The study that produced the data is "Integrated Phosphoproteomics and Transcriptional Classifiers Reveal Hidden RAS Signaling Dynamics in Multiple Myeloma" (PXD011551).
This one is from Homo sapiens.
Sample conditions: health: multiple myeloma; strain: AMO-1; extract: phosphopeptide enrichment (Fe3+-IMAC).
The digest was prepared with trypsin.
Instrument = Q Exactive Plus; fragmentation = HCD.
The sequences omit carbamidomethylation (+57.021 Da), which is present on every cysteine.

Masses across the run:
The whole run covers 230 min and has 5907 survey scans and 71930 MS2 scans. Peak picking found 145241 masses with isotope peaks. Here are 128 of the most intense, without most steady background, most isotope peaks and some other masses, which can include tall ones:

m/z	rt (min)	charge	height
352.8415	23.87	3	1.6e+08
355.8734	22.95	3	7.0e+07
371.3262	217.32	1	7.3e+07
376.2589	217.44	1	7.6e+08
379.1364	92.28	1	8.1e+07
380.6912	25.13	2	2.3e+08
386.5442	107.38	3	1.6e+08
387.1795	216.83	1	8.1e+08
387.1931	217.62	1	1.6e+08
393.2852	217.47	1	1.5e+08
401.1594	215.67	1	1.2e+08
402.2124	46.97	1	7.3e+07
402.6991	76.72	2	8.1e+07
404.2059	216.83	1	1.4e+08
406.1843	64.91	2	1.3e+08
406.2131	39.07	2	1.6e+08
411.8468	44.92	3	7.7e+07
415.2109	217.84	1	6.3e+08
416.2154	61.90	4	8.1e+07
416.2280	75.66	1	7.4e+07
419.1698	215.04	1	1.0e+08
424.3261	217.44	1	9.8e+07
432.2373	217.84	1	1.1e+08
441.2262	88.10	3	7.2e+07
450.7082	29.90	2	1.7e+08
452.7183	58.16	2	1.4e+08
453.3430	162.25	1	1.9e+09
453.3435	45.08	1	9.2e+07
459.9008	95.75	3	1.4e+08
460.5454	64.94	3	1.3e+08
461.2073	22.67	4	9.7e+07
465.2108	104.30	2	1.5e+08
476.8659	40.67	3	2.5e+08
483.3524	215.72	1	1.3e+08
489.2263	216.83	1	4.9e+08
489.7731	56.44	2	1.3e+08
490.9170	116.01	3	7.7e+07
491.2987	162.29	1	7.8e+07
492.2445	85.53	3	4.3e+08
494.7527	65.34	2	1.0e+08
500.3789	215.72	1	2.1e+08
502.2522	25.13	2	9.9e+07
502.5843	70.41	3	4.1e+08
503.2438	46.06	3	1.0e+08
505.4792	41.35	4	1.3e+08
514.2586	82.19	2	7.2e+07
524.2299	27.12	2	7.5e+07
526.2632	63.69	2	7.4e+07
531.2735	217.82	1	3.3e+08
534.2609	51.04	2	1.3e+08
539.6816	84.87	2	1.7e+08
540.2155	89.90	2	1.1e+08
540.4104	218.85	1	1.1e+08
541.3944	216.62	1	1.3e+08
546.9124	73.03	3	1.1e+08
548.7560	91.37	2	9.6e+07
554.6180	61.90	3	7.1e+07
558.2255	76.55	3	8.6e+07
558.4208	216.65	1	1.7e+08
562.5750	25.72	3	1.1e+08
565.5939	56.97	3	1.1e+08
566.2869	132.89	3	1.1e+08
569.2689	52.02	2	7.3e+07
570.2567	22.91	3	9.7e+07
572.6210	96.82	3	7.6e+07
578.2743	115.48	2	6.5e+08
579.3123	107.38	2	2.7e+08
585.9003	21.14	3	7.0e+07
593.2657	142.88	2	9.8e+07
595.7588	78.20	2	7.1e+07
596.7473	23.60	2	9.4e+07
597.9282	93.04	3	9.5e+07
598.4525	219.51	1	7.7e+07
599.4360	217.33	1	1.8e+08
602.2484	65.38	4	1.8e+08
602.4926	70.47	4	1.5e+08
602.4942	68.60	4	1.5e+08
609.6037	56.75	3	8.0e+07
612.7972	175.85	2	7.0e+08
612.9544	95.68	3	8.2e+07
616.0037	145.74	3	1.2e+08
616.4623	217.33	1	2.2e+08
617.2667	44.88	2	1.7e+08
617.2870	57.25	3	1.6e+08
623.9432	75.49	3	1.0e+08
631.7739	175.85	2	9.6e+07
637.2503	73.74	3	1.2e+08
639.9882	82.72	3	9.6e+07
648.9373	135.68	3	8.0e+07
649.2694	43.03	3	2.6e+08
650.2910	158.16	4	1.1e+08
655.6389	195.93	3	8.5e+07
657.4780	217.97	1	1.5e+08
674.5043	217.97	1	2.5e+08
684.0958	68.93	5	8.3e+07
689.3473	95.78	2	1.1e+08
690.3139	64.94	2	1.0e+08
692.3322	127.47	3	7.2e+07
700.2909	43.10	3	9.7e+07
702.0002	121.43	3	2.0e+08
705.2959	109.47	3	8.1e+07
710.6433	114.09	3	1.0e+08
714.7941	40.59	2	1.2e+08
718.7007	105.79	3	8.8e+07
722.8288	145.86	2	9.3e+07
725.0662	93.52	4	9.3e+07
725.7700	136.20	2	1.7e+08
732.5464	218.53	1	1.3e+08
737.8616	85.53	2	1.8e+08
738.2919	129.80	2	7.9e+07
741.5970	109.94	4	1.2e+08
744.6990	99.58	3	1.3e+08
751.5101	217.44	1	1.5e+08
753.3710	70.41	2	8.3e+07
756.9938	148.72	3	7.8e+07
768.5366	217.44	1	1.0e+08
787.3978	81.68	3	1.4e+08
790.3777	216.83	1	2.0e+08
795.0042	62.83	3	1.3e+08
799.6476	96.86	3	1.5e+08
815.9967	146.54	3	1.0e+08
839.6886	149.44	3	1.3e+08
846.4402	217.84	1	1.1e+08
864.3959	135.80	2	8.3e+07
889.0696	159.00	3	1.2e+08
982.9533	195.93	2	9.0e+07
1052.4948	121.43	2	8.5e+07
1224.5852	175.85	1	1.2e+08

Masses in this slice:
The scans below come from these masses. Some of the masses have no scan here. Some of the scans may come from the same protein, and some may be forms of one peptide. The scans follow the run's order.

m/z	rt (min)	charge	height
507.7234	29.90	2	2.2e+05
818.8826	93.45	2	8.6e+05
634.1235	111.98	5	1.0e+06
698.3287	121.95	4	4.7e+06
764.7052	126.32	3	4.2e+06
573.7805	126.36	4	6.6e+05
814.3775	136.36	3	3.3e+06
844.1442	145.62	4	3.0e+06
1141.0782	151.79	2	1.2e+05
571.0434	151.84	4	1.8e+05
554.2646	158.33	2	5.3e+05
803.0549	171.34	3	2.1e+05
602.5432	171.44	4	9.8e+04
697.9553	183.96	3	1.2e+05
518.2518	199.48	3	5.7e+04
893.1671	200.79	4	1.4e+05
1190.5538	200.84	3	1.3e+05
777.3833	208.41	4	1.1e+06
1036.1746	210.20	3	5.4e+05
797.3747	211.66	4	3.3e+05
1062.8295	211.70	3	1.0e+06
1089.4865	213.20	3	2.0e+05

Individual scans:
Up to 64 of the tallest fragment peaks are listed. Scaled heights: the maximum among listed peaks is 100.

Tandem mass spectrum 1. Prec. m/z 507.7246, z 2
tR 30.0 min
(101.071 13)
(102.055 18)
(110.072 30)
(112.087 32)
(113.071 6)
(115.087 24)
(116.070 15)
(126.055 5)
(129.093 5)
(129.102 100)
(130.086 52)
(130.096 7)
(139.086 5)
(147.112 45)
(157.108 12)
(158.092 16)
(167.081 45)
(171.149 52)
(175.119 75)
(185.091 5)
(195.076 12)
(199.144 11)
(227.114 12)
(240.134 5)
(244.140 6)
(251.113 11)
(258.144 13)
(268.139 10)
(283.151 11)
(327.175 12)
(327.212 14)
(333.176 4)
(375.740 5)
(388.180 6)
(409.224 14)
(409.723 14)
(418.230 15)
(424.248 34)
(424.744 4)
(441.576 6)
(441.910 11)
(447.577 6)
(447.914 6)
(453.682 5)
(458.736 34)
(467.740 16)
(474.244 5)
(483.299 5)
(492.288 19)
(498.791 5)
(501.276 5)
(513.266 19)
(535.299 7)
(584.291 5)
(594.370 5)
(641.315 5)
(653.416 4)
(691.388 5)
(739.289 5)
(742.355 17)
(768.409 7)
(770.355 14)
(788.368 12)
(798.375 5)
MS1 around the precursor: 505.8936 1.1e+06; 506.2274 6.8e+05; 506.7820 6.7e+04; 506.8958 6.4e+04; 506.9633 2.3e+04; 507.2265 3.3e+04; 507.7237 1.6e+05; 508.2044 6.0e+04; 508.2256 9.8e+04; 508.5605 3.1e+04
Annotated peaks: 102.055 imm(E), 112.087 imm(R-NH3), 129.102 y1-H2O, 130.086 y1-NH3, 147.112 y1, 227.114 b2-NH3, 244.140 b2, 258.144 y2-H2O, 327.175 b3-H3PO4, 333.176 y3, 458.736 prec-H3PO4 2+, 513.266 b4-H3PO4, 584.291 b5-H3PO4, 641.315 b6-H3PO4, 739.289 b6, 770.355 b7-H3PO4
Leading candidate: SRT(+79.97)WAGEK
Confidence in the match: fairly high
Protein: M-phase inducer phosphatase 1 (CDC25A, P30304)

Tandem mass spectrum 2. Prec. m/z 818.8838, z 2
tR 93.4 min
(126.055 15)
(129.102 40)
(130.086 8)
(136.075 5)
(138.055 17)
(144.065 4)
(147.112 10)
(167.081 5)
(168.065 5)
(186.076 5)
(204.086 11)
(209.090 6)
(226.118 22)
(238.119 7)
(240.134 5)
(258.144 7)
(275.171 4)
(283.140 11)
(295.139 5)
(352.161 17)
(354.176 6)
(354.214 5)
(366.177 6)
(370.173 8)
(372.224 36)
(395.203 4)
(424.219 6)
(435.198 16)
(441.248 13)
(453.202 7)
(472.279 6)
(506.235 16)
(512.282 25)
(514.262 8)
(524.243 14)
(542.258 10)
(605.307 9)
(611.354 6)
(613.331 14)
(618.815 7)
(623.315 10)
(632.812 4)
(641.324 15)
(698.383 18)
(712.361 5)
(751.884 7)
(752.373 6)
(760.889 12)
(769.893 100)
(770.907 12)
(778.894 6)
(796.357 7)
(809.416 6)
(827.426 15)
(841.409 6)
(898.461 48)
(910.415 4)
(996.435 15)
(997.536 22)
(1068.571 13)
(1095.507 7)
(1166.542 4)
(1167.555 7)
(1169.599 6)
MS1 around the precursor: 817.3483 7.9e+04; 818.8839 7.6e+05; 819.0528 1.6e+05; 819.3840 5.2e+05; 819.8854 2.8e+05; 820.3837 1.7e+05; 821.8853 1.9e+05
Annotated peaks: no ion series assigned
Leading candidate: unidentified

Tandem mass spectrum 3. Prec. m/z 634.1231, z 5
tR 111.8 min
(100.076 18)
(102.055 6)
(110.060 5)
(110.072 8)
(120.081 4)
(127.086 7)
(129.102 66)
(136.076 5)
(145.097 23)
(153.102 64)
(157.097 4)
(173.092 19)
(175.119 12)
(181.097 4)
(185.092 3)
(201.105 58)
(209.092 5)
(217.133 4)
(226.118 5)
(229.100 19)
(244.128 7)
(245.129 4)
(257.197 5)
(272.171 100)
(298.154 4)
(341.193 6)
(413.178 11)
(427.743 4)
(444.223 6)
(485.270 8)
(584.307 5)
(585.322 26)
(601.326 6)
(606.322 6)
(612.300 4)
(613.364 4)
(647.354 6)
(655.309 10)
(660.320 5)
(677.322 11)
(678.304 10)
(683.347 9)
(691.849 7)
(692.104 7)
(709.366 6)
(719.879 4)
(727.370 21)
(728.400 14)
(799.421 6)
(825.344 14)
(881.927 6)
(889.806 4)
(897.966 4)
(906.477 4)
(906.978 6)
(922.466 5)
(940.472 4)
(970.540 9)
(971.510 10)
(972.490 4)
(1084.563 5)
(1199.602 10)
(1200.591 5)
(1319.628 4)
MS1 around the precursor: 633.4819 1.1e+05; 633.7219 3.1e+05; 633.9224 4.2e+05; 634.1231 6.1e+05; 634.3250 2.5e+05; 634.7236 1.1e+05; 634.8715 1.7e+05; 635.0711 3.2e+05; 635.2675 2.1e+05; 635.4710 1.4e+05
Annotated peaks: 120.081 imm(F), 145.097 a2, 173.092 b2, 175.119 y1, 272.171 y2, 341.193 int(PSR), 413.178 y7 2+, 485.270 int(PTSAK), 606.322 y12-H3PO4 2+, 655.309 y12 2+, 727.370 y7-H3PO4, 825.344 y7, 970.540 y18-H3PO4 2+
Leading candidate: ATPMPSRPSTTPFIDKKPTSAKPSSTT(+79.97)PR picked at isotope +2
Confidence in the match: low
Other candidates: ATPMPSRPSTTPFIDKKPTSAKPSS(+79.97)TTPR picked at isotope +2 - very low; ATPMPSRPSTTPFIDKKPTSAKPSST(+79.97)TPR picked at isotope +2 - very low; ATPMPSRPSTTPFIDKKPTSAKPS(+79.97)STTPR picked at isotope +2 - very low
Protein: Microtubule-associated protein 4 (MAP4, P27816)

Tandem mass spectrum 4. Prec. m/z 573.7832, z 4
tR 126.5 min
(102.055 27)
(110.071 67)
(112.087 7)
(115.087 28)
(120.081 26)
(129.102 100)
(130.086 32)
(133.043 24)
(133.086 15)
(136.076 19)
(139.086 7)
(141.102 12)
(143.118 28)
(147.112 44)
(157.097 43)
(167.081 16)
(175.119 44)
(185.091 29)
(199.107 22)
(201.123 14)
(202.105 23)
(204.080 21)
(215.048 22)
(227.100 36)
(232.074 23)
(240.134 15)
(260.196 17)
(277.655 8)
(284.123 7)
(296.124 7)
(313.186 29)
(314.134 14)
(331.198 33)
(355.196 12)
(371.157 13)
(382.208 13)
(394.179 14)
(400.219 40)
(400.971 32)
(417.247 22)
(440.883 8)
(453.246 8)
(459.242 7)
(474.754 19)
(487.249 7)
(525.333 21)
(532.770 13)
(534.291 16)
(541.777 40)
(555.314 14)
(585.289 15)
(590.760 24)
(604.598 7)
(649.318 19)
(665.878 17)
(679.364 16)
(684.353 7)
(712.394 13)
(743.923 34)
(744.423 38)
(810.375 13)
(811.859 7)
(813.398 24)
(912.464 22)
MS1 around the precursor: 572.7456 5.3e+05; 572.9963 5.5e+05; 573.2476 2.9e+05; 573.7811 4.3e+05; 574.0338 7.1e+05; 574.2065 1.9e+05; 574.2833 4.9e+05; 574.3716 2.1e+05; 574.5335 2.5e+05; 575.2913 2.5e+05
Annotated peaks: 102.055 imm(E), 129.102 y1-H2O, 130.086 y1-NH3, 147.112 y1, 157.097 a2, 167.081 b2-H2O, 185.091 b2, 284.123 int(PEG), 296.124 b3-H2O, 313.186 y3-H2O, 314.134 b3, 331.198 y3, 355.196 int(PEK), 371.157 int(SPEG), 394.179 y11 3+, 400.219 y4-H3PO4, 541.777 y11-H3PO4 2+, 555.314 b5, 585.289 y12-H3PO4 2+, 590.760 y11 2+, 684.353 b6, 712.394 y7-H3PO4, 810.375 y7, 813.398 b7, 912.464 b8
Leading candidate: SPEKIEEVLSPEGSPSKS(+79.97)PSK
Confidence in the match: fairly high
Protein: Gamma-adducin (ADD3, Q9UEY8)

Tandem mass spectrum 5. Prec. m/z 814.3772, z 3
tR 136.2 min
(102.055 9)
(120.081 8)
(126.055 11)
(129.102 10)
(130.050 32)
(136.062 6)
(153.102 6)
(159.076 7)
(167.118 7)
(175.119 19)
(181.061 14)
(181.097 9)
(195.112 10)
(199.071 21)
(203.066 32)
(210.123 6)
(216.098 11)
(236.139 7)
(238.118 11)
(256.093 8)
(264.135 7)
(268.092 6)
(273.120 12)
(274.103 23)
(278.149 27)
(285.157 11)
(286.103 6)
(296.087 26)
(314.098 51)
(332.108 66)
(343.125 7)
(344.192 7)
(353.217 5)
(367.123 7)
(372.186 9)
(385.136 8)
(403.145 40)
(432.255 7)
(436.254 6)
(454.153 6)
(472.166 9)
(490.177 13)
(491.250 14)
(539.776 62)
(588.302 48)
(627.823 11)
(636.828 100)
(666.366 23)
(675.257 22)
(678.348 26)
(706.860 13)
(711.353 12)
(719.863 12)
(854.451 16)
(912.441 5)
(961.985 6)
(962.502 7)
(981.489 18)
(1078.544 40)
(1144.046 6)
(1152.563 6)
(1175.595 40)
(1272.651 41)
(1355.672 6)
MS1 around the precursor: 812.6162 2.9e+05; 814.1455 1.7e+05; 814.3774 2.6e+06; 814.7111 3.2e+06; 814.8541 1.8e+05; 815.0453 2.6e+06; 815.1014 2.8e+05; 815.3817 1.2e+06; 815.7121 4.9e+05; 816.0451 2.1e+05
Annotated peaks: 102.055 a1, 130.050 b1, 159.076 int(AS), 167.118 int(PP-CO), 175.119 y1, 195.112 int(PP), 199.071 b2-H2O, 203.066 int(SD), 216.098 int(SQ), 256.093 int(SDA-H2O), 273.120 int(SQG), 274.103 int(SDA), 285.157 int(QGV), 314.098 b3-H2O, 332.108 b3, 372.186 int(SQGV), 385.136 b4-H2O, 403.145 b4, 432.255 y3, 472.166 b5-H2O, 490.177 b5, 491.250 y8 2+, 539.776 y9 2+, 588.302 y10 2+, 627.823 y11-H2O 2+, 636.828 y11 2+, 666.366 y5, 675.257 b7, 678.348 y12-H3PO4 2+, 912.441 y16 2+, 981.489 y8, 1078.544 y9, 1175.595 y10, 1272.651 y11
Leading candidate: (+42.01)-SSDASQGVITT(+79.97)PPPPSMPHKER
Confidence in the match: high
Protein: Gamma-adducin (ADD3, Q9UEY8)

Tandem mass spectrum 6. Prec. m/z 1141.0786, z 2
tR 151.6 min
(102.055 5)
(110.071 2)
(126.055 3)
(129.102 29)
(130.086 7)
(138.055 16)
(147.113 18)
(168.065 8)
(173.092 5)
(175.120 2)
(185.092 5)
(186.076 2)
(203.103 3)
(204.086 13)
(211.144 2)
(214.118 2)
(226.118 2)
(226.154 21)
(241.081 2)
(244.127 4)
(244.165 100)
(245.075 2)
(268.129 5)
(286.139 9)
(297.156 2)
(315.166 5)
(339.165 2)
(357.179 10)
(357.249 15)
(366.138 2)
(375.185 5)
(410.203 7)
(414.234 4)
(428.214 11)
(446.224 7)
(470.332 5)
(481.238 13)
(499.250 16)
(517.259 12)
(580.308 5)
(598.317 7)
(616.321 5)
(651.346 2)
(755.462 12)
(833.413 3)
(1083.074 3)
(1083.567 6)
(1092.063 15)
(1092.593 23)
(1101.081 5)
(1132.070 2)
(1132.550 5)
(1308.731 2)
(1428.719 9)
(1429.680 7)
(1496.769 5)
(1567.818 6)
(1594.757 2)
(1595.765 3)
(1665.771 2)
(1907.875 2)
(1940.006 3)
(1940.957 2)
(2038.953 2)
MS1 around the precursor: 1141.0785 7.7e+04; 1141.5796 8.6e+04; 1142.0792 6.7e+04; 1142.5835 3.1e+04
Annotated peaks: 129.102 y1-H2O, 130.086 y1-NH3, 147.113 y1, 173.092 int(TA), 185.092 b2-H2O, 203.103 b2, 211.144 int(LP), 214.118 int(AAA), 226.118 int(TAA-H2O), 226.154 y2-H2O, 244.127 int(TAA), 244.165 y2, 286.139 b3-H2O, 315.166 int(TAAA), 357.179 b4-H2O, 357.249 y3, 375.185 b4, 428.214 b5-H2O, 446.224 b5, 470.332 y4, 499.250 b6-H2O, 517.259 b6, 598.317 b7-H2O, 616.321 b7, 755.462 y7, 833.413 y16 2+, 1132.070 prec-H2O 2+, 1132.550 prec-NH3 2+, 1308.731 y13-H3PO4, 1428.719 b16-H3PO4, 1907.875 b20-NH3, 1940.006 b21-H3PO4
Leading candidate: TTTAAAVASTGPSSRS(+79.97)PSTLLPK
Confidence in the match: medium
Other candidates: TTTAAAVASTGPSS(+79.97)RSPSTLLPK - very low; TTTAAAVASTGPS(+79.97)SRSPSTLLPK - very low
Protein: Microtubule-associated protein 4 (MAP4, P27816)

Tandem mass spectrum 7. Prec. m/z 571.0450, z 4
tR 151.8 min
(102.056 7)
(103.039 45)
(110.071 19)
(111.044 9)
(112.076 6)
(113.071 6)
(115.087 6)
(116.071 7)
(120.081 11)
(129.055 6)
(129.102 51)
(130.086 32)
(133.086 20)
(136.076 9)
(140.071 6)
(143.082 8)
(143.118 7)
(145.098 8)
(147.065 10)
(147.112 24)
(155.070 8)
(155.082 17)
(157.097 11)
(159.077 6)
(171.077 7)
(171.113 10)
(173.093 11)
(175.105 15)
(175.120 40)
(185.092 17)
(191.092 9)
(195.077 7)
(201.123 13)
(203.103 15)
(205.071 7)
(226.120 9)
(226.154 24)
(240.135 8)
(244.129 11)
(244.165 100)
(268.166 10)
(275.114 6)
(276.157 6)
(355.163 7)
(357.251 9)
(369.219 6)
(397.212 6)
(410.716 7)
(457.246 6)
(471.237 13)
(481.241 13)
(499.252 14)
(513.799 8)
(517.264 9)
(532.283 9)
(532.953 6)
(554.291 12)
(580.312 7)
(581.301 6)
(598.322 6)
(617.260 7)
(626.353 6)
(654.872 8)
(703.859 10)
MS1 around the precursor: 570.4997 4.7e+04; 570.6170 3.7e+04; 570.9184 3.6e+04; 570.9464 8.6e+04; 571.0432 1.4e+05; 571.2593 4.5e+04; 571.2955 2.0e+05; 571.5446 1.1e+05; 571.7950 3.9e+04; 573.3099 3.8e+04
Annotated peaks: 129.102 y1-H2O, 130.086 y1-NH3, 147.112 y1, 175.105 a2, 185.092 b2-H2O, 203.103 b2, 226.120 int(TAA-H2O), 226.154 y2-H2O, 244.129 int(TAA), 244.165 y2, 276.157 a3, 357.251 y3, 499.252 b6-H2O, 517.264 b6, 598.322 b7-H2O, 626.353 y12-H3PO4 2+, 654.872 y13-H3PO4 2+, 703.859 y13 2+
Leading candidate: TTTAAAVASTGPSSRS(+79.97)PSTLLPK
Confidence in the match: low
Other candidates: TTTAAAVASTGPSSRSPS(+79.97)TLLPK - very low; TTTAAAVASTGPS(+79.97)SRSPSTLLPK - very low; TTTAAAVASTGPSS(+79.97)RSPSTLLPK - very low
Protein: Microtubule-associated protein 4 (MAP4, P27816)

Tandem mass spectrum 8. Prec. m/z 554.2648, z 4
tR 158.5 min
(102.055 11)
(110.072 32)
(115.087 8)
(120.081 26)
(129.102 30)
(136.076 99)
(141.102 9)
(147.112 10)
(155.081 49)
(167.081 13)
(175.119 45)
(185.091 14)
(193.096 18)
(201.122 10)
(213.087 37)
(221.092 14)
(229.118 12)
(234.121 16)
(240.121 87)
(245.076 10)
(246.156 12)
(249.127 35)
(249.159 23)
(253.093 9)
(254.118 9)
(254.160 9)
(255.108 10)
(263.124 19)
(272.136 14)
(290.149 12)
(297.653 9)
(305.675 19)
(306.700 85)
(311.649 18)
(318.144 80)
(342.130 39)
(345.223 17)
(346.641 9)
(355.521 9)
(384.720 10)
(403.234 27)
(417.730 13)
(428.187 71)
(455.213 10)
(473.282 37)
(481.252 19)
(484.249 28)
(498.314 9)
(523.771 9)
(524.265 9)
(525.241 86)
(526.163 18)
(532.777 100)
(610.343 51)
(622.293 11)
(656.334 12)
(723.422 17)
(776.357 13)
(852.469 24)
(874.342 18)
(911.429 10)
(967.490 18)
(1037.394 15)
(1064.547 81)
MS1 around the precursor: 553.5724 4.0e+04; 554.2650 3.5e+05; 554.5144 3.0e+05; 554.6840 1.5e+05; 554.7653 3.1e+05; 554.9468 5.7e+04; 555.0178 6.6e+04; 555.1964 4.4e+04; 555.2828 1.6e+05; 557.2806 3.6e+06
Annotated peaks: 102.055 imm(E), 110.072 imm(H), 136.076 imm(Y), 155.081 int(PG), 175.119 y1, 185.091 int(PD-CO), 193.096 int(GY-CO), 213.087 int(PD), 221.092 int(GY), 245.076 int(DE), 246.156 y2, 255.108 b2-NH3, 263.124 b5-H3PO4 2+, 272.136 b2, 305.675 y5 2+, 311.649 b6-H3PO4 2+, 318.144 int(PGY), 342.130 int(PDE), 345.223 y3, 355.521 y9 3+, 417.730 y7-H2O 2+, 428.187 b4-H3PO4, 455.213 int(IPDE), 473.282 y4, 484.249 y8 2+, 523.771 y9-H2O 2+, 524.265 y9-NH3 2+, 525.241 b5-H3PO4, 526.163 b4, 532.777 y9 2+, 610.343 y5, 622.293 b6-H3PO4, 723.422 y6, 776.357 b8-H3PO4, 852.469 y7, 874.342 b8, 967.490 y8, 1037.394 b9, 1064.547 y9
Leading candidate: DRSS(+79.97)PPPGYIPDELHQVAR
Confidence in the match: medium
Other candidates: DRS(+79.97)SPPPGYIPDELHQVAR - very low
Protein: Mitogen-activated protein kinase kinase kinase 2 (MAP3K2, Q9Y2U5)

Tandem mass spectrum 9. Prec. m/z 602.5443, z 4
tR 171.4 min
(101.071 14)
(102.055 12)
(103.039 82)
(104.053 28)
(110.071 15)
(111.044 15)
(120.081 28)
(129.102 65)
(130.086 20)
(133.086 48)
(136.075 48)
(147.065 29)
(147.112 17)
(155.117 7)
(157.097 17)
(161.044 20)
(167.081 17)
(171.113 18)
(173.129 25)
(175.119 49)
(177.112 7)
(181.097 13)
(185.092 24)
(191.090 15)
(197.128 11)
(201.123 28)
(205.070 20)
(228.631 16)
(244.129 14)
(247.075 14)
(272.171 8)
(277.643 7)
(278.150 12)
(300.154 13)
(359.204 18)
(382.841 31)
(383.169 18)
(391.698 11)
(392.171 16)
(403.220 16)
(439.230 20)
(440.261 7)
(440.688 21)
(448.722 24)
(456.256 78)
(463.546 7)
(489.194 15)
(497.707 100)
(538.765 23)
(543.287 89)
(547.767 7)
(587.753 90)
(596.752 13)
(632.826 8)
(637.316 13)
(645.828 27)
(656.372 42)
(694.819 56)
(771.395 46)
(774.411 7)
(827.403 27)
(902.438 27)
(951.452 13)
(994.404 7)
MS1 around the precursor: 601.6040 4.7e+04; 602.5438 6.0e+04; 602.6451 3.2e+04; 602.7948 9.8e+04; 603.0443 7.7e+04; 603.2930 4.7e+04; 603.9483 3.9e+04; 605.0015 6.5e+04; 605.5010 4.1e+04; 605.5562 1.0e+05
Annotated peaks: 104.053 imm(M), 157.097 int(SP-CO), 167.081 int(SP-H2O), 173.129 int(TV-CO), 175.119 y1, 185.092 int(SP), 201.123 int(TV), 228.631 y4 2+, 247.075 int(MD), 277.643 b5-H3PO4 2+, 359.204 y3, 383.169 b6 2+, 391.698 b7-H3PO4 2+, 439.230 y4-NH3, 440.688 b7 2+, 448.722 b8-H3PO4 2+, 456.256 y4, 489.194 b8-NH3 2+, 497.707 b8 2+, 543.287 y5, 547.767 b10-H3PO4 2+, 587.753 b10-H2O 2+, 596.752 b10 2+, 656.372 y6, 694.819 b12-H2O 2+, 771.395 y7, 827.403 b15-H3PO4 2+, 902.438 y8, 994.404 b8
Leading candidate: RRGS(+79.97)DIDNPTLTVMDISPPSR
Confidence in the match: high
Protein: Mitogen-activated protein kinase kinase kinase 2 (MAP3K2, Q9Y2U5)

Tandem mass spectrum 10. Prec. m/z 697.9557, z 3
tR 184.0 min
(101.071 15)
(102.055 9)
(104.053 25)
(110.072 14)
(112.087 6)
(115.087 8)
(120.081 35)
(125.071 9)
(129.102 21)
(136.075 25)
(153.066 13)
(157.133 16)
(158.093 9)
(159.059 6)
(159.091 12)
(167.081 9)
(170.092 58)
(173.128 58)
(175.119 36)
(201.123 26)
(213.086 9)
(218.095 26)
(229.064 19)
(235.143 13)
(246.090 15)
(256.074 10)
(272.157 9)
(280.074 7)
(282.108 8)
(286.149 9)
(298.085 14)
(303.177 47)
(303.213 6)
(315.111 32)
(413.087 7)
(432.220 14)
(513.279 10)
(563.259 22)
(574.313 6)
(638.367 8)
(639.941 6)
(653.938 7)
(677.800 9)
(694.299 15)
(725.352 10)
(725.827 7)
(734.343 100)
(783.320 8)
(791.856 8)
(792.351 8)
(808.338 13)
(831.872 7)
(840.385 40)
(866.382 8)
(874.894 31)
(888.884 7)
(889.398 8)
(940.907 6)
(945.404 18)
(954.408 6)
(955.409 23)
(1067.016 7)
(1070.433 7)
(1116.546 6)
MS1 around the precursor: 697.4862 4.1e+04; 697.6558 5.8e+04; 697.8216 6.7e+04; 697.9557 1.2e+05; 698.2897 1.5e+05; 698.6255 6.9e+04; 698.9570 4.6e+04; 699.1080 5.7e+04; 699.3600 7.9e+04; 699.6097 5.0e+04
Annotated peaks: 101.071 imm(Q), 102.055 imm(E), 104.053 imm(M), 112.087 imm(R-NH3), 120.081 imm(F), 158.093 y1-NH3, 175.119 y1, 213.086 int(PD), 218.095 a2, 229.064 b2-NH3, 246.090 b2, 286.149 y2-NH3, 303.177 y2, 315.111 b3-H3PO4, 413.087 b3, 432.220 y3, 513.279 int(DLRQ), 563.259 y4, 677.800 y10 2+, 694.299 y5, 725.352 int(PDLRQD), 725.827 y11-NH3 2+, 734.343 y11 2+, 791.856 y12 2+, 792.351 y12 2+ 13C, 808.338 y6, 831.872 y13-NH3 2+, 840.385 y13 2+, 874.894 y14-H3PO4 2+, 955.409 y7, 1070.433 y8
Leading candidate: NMS(+79.97)PDLRQDFNMMEQR
Confidence in the match: high
Protein: Gamma-adducin (ADD3, Q9UEY8)

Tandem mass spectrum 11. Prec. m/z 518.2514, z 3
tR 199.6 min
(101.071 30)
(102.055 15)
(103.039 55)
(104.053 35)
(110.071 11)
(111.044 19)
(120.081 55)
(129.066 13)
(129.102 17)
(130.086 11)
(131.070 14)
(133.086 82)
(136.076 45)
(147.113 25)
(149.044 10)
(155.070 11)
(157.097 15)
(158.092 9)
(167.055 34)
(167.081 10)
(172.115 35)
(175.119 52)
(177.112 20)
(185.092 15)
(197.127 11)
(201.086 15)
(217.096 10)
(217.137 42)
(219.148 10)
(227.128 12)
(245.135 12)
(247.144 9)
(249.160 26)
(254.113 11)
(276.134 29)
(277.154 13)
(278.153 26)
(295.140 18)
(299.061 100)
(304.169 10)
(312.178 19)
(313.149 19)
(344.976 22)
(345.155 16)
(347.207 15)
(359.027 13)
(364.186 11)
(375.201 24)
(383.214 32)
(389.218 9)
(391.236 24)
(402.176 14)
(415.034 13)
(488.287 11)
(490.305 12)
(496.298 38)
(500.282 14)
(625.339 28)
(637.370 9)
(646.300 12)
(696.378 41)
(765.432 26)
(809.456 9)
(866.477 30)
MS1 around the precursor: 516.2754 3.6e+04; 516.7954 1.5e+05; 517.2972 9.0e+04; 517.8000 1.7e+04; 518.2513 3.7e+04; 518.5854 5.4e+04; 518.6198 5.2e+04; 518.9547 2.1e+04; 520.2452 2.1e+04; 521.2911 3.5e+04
Annotated peaks: 101.071 imm(Q), 102.055 imm(E), 104.053 imm(M), 110.071 imm(H), 120.081 imm(F), 158.092 y1-NH3, 175.119 y1, 217.137 a2, 304.169 y5-H2O 2+, 312.178 y2, 383.214 y3, 496.298 y4, 625.339 y5, 646.300 b6-H3PO4, 696.378 y6, 809.456 y7, 866.477 y8
Leading candidate: MLS(+79.97)FQGLAELAHR
Confidence in the match: high
Protein: UDP-N-acetylglucosamine--peptide N-acetylglucosaminyltransferase 110 kDa subunit (OGT, O15294)
Likely co-fragmented peptide: LYSPSQIGAFVLMK (3+), giving 147.113 y1, 277.154 b2, 278.153 y2, 364.186 b3, 391.236 y3, 490.305 y4, 637.370 y5, 765.432 y7

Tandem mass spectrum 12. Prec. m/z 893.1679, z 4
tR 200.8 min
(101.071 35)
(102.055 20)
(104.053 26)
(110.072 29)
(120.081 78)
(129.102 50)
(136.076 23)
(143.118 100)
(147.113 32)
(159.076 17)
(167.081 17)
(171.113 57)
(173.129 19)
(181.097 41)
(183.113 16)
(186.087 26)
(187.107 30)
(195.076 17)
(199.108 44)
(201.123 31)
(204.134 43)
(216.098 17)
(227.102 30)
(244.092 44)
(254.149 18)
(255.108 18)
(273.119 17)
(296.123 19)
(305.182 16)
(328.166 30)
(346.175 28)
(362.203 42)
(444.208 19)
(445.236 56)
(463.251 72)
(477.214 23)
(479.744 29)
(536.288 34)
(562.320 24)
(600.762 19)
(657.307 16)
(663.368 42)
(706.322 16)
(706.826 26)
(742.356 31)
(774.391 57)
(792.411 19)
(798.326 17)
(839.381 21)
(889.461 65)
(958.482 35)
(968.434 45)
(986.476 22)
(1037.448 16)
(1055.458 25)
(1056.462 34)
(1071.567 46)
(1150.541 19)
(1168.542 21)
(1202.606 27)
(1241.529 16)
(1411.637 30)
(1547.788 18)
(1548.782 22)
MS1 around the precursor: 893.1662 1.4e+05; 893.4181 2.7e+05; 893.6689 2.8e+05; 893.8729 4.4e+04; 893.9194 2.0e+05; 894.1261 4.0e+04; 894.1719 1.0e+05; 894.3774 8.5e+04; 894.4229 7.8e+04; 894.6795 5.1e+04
Annotated peaks: 101.071 imm(Q), 102.055 imm(E), 104.053 imm(M), 110.072 imm(H), 120.081 imm(F), 129.102 y1-H2O, 143.118 a2, 147.113 y1, 159.076 int(SA), 171.113 b2, 173.129 int(IS-CO), 181.097 int(PT-H2O), 183.113 int(IS-H2O), 186.087 int(GQ), 187.107 y2-NH3, 199.108 int(PT), 201.123 int(IS), 204.134 y2, 216.098 int(QS), 227.102 int(PE), 244.092 int(QD), 255.108 int(GQS-H2O), 273.119 int(GQS), 305.182 y3, 328.166 int(PTF-H2O), 346.175 int(PTF), 362.203 y4, 444.208 int(SLQD), 445.236 y9 2+, 463.251 y5, 477.214 int(PTFM), 479.744 y10-H3PO4 2+, 536.288 y11-H3PO4 2+, 562.320 y6, 663.368 y7, 706.322 b13 2+, 706.826 b13 2+ 13C, 774.391 y8-H2O, 792.411 y8, 839.381 b8, 889.461 y9, 958.482 y10-H3PO4, 968.434 b9, 1037.448 b10-H2O, 1055.458 b10, 1056.462 y10, 1071.567 y11-H3PO4, 1150.541 b11-H2O, 1168.542 b11, 1202.606 y12-H3PO4, 1411.637 b13, 1547.788 y15-H3PO4, 1548.782 y15-H3PO4 13C
Leading candidate: GISEDSHLESLQDVGQSAAPTFMIS(+79.97)PETVTGTGK
Confidence in the match: high
Protein: Microtubule-associated protein 4 (MAP4, P27816)

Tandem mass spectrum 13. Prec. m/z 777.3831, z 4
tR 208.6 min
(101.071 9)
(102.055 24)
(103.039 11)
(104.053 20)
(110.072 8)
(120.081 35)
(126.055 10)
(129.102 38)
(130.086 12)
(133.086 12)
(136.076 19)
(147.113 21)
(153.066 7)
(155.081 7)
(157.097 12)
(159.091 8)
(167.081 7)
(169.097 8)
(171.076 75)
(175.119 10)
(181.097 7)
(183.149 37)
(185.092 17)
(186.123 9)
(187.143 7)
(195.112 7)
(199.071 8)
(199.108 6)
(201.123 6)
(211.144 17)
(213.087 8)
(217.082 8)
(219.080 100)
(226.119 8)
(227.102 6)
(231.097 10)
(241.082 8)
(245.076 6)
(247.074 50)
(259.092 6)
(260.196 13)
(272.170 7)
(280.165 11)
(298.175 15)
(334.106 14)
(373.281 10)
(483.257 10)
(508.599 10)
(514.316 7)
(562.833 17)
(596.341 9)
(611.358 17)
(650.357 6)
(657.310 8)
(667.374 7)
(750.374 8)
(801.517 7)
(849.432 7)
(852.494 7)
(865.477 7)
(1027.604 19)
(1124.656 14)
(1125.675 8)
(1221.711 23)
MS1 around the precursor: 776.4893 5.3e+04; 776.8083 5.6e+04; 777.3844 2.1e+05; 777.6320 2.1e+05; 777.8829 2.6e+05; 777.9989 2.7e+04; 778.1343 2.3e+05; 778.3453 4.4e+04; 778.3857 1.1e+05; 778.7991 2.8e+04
Annotated peaks: 102.055 imm(E), 104.053 imm(M), 129.102 y1-H2O, 130.086 y1-NH3, 147.113 y1, 187.143 y3 2+, 219.080 a2, 247.074 b2, 260.196 y2, 280.165 int(SPL-H2O), 298.175 int(SPL), 334.106 b3, 373.281 y3, 562.833 y10 2+, 611.358 y11 2+, 657.310 int(PLSETE), 1027.604 y9, 1124.656 y10, 1221.711 y11
Leading candidate: DMSPLSETEMALGKDVT(+79.97)PPPETEVVLIK
Confidence in the match: low
Other candidates: DMSPLS(+79.97)ETEMALGKDVTPPPETEVVLIK - very low; DMSPLSET(+79.97)EMALGKDVTPPPETEVVLIK - very low
Protein: Microtubule-associated protein 4 (MAP4, P27816)

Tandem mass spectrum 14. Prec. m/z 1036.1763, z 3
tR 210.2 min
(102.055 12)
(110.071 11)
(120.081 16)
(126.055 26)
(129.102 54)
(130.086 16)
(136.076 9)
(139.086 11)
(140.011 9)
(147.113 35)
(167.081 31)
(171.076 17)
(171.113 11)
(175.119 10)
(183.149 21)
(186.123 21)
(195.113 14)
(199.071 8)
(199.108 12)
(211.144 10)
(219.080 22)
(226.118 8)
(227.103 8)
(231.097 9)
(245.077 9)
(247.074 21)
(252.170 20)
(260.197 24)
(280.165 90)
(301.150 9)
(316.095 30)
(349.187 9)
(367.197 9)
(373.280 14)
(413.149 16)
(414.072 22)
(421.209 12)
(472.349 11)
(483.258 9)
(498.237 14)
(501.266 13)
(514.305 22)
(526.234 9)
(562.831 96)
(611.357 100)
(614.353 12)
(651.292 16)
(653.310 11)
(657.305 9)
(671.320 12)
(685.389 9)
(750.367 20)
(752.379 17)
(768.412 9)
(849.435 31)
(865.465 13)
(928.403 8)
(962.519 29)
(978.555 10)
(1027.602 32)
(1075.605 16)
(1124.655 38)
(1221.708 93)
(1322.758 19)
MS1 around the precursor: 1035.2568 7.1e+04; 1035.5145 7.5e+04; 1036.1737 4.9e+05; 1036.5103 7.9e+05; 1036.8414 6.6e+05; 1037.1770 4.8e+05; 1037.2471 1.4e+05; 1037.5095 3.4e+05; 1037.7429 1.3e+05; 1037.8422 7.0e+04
Annotated peaks: 102.055 imm(E), 129.102 y1-H2O, 130.086 y1-NH3, 147.113 y1, 171.113 int(LG), 183.149 int(PL-CO), 186.123 int(GK), 195.113 int(PP), 199.108 int(TP), 211.144 int(PL), 219.080 a2, 227.103 int(PE), 231.097 int(ET), 247.074 b2, 260.197 y2, 301.150 int(GKD), 316.095 b3-H3PO4, 373.280 y3, 413.149 b4-H3PO4, 414.072 b3, 421.209 int(PPPE), 472.349 y4, 514.305 y9 2+, 526.234 b5-H3PO4, 562.831 y10 2+, 611.357 y11 2+, 653.310 int(PPETEV), 657.305 int(PLSETE), 1027.602 y9, 1124.655 y10, 1221.708 y11, 1322.758 y12
Leading candidate: DMS(+79.97)PLSETEMALGKDVTPPPETEVVLIK
Confidence in the match: fairly high
Protein: Microtubule-associated protein 4 (MAP4, P27816)

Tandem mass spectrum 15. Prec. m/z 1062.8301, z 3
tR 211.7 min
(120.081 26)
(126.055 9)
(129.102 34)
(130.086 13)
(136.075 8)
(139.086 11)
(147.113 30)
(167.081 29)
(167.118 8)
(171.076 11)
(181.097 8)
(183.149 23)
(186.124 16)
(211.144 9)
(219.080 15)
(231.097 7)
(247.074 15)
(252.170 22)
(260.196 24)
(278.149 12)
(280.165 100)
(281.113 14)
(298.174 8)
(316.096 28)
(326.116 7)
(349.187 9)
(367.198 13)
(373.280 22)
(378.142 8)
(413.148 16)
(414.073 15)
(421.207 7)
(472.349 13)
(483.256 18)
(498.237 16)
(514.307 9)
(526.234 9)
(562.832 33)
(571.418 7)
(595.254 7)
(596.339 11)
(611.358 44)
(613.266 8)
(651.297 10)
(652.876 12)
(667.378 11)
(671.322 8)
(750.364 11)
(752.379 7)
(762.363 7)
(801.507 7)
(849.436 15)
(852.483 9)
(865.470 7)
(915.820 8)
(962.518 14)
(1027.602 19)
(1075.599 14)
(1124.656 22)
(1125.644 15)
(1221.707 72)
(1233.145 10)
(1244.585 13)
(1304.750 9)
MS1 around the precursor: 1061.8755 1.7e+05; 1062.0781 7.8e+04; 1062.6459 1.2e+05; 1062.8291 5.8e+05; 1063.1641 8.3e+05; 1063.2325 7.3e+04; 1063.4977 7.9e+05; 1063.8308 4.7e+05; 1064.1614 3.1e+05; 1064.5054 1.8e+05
Compared with scan 14, the neutral mass is about 79.96 Da heavier. Shared peaks include scan 14's y3, y4, y9, y9 2+, y10, y10 2+, y11 and y11 2+.
Annotated peaks: 129.102 y1-H2O, 130.086 y1-NH3, 147.113 y1, 183.149 int(PL-CO), 186.124 int(GK), 211.144 int(PL), 219.080 a2, 231.097 int(ET), 247.074 b2, 260.196 y2, 280.165 int(PLS-H2O), 298.174 int(PLS), 316.096 b3-H3PO4, 373.280 y3, 378.142 int(S(+79.97)PL), 413.148 b4-H3PO4, 414.073 b3, 421.207 int(PPPE), 472.349 y4, 514.307 y9 2+, 526.234 b5-H3PO4, 562.832 y10 2+, 571.418 y5, 611.358 y11 2+, 613.266 b6-H3PO4, 651.297 int(PPPETE), 652.876 y12-H3PO4 2+, 801.507 y7, 852.483 y16-H3PO4 2+, 1027.602 y9, 1124.656 y10, 1221.707 y11, 1233.145 y23-H3PO4 2+, 1304.750 y12-H3PO4
Leading candidate: DMS(+79.97)PLSETEMALGKDVT(+79.97)PPPETEVVLIK
Confidence in the match: high
Protein: Microtubule-associated protein 4 (MAP4, P27816)

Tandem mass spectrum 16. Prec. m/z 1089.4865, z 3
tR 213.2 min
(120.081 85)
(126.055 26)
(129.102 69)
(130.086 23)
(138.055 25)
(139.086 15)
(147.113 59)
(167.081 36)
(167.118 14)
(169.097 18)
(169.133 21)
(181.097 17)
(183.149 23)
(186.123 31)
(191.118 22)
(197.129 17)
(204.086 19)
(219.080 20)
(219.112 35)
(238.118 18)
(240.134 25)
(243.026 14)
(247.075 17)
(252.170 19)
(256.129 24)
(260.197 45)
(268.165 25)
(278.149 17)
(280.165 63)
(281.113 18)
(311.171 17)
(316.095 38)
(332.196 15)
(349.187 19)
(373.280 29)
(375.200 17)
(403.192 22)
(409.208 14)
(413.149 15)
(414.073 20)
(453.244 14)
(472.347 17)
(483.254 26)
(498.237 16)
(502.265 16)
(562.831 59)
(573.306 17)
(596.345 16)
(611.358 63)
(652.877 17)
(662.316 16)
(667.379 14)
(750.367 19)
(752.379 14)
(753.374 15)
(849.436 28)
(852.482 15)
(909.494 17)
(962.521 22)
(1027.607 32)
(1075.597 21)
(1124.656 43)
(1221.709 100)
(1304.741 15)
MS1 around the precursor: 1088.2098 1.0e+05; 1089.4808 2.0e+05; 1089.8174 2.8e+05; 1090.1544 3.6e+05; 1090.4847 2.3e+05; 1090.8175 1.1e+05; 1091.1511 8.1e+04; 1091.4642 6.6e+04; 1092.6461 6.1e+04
Relative to scan 15, the neutral mass is about 79.97 Da heavier. The peaks in common include scan 15's y2, y3, y4, y9, y10, y10 2+, y11 and y11 2+.
Annotated peaks: 129.102 y1-H2O, 130.086 y1-NH3, 147.113 y1, 219.080 a2, 247.075 b2, 260.197 y2, 316.095 b3-H3PO4, 373.280 y3, 413.149 b4-H3PO4, 414.073 b3, 472.347 y4, 562.831 y10 2+, 611.358 y11 2+, 652.877 y12-H3PO4 2+, 852.482 y16-H3PO4 2+, 1027.607 y9, 1124.656 y10, 1221.709 y11, 1304.741 y12-H3PO4
Leading candidate: DMS(+79.97)PLS(+79.97)ETEMALGKDVT(+79.97)PPPETEVVLIK
Confidence in the match: low
Other candidates: DMS(+79.97)PLSET(+79.97)EMALGKDVT(+79.97)PPPETEVVLIK - very low
Protein: Microtubule-associated protein 4 (MAP4, P27816)

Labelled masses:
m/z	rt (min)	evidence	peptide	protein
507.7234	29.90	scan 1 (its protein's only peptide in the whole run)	SRT(+79.97)WAGEK	CDC25A (rests on one peptide)
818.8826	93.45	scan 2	unassigned	-
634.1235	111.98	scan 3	ATPMPSRPSTTPFIDKKPTSAKPSSTT(+79.97)PR picked at isotope +2 (site uncertain)	MAP4
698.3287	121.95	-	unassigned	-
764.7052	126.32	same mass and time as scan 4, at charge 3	SPEKIEEVLSPEGSPSKS(+79.97)PSK	ADD3
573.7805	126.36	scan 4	SPEKIEEVLSPEGSPSKS(+79.97)PSK	ADD3
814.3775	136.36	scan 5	(+42.01)-SSDASQGVITT(+79.97)PPPPSMPHKER	ADD3
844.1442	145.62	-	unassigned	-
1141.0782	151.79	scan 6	TTTAAAVASTGPSSRS(+79.97)PSTLLPK (site uncertain)	MAP4
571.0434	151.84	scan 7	TTTAAAVASTGPSSRS(+79.97)PSTLLPK (site uncertain)	MAP4
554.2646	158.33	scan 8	DRSS(+79.97)PPPGYIPDELHQVAR (site uncertain)	MAP3K2
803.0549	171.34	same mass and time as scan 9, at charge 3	RRGS(+79.97)DIDNPTLTVMDISPPSR	MAP3K2
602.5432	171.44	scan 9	RRGS(+79.97)DIDNPTLTVMDISPPSR	MAP3K2
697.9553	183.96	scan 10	NMS(+79.97)PDLRQDFNMMEQR	ADD3
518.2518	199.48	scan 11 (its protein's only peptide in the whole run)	MLS(+79.97)FQGLAELAHR	OGT (rests on one peptide)
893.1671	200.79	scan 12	GISEDSHLESLQDVGQSAAPTFMIS(+79.97)PETVTGTGK	MAP4
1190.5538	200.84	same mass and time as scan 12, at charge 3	GISEDSHLESLQDVGQSAAPTFMIS(+79.97)PETVTGTGK	MAP4
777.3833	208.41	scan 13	DMSPLSETEMALGKDVT(+79.97)PPPETEVVLIK (site uncertain)	MAP4
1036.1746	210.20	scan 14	DMS(+79.97)PLSETEMALGKDVTPPPETEVVLIK	MAP4
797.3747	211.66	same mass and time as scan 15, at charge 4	DMS(+79.97)PLSETEMALGKDVT(+79.97)PPPETEVVLIK	MAP4
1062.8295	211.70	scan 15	DMS(+79.97)PLSETEMALGKDVT(+79.97)PPPETEVVLIK	MAP4
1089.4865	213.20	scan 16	DMS(+79.97)PLS(+79.97)ETEMALGKDVT(+79.97)PPPETEVVLIK (site uncertain)	MAP4

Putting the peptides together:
- Scans 3, 6, 7, 12, 13, 14, 15 and 16: 4 peptides of Microtubule-associated protein 4 (MAP4, P27816). These scans cover residues 505-532, 600-633, 810-832 and 891-919 of its 1152 residues.
- Scans 4, 5 and 10: 3 peptides of Gamma-adducin (ADD3, Q9UEY8). These scans cover residues 2-23, 40-55 and 664-684 of its 706 residues.
- Scans 8 and 9: 2 peptides of Mitogen-activated protein kinase kinase kinase 2 (MAP3K2, Q9Y2U5). These scans cover residues 161-179 and 328-348 of its 619 residues.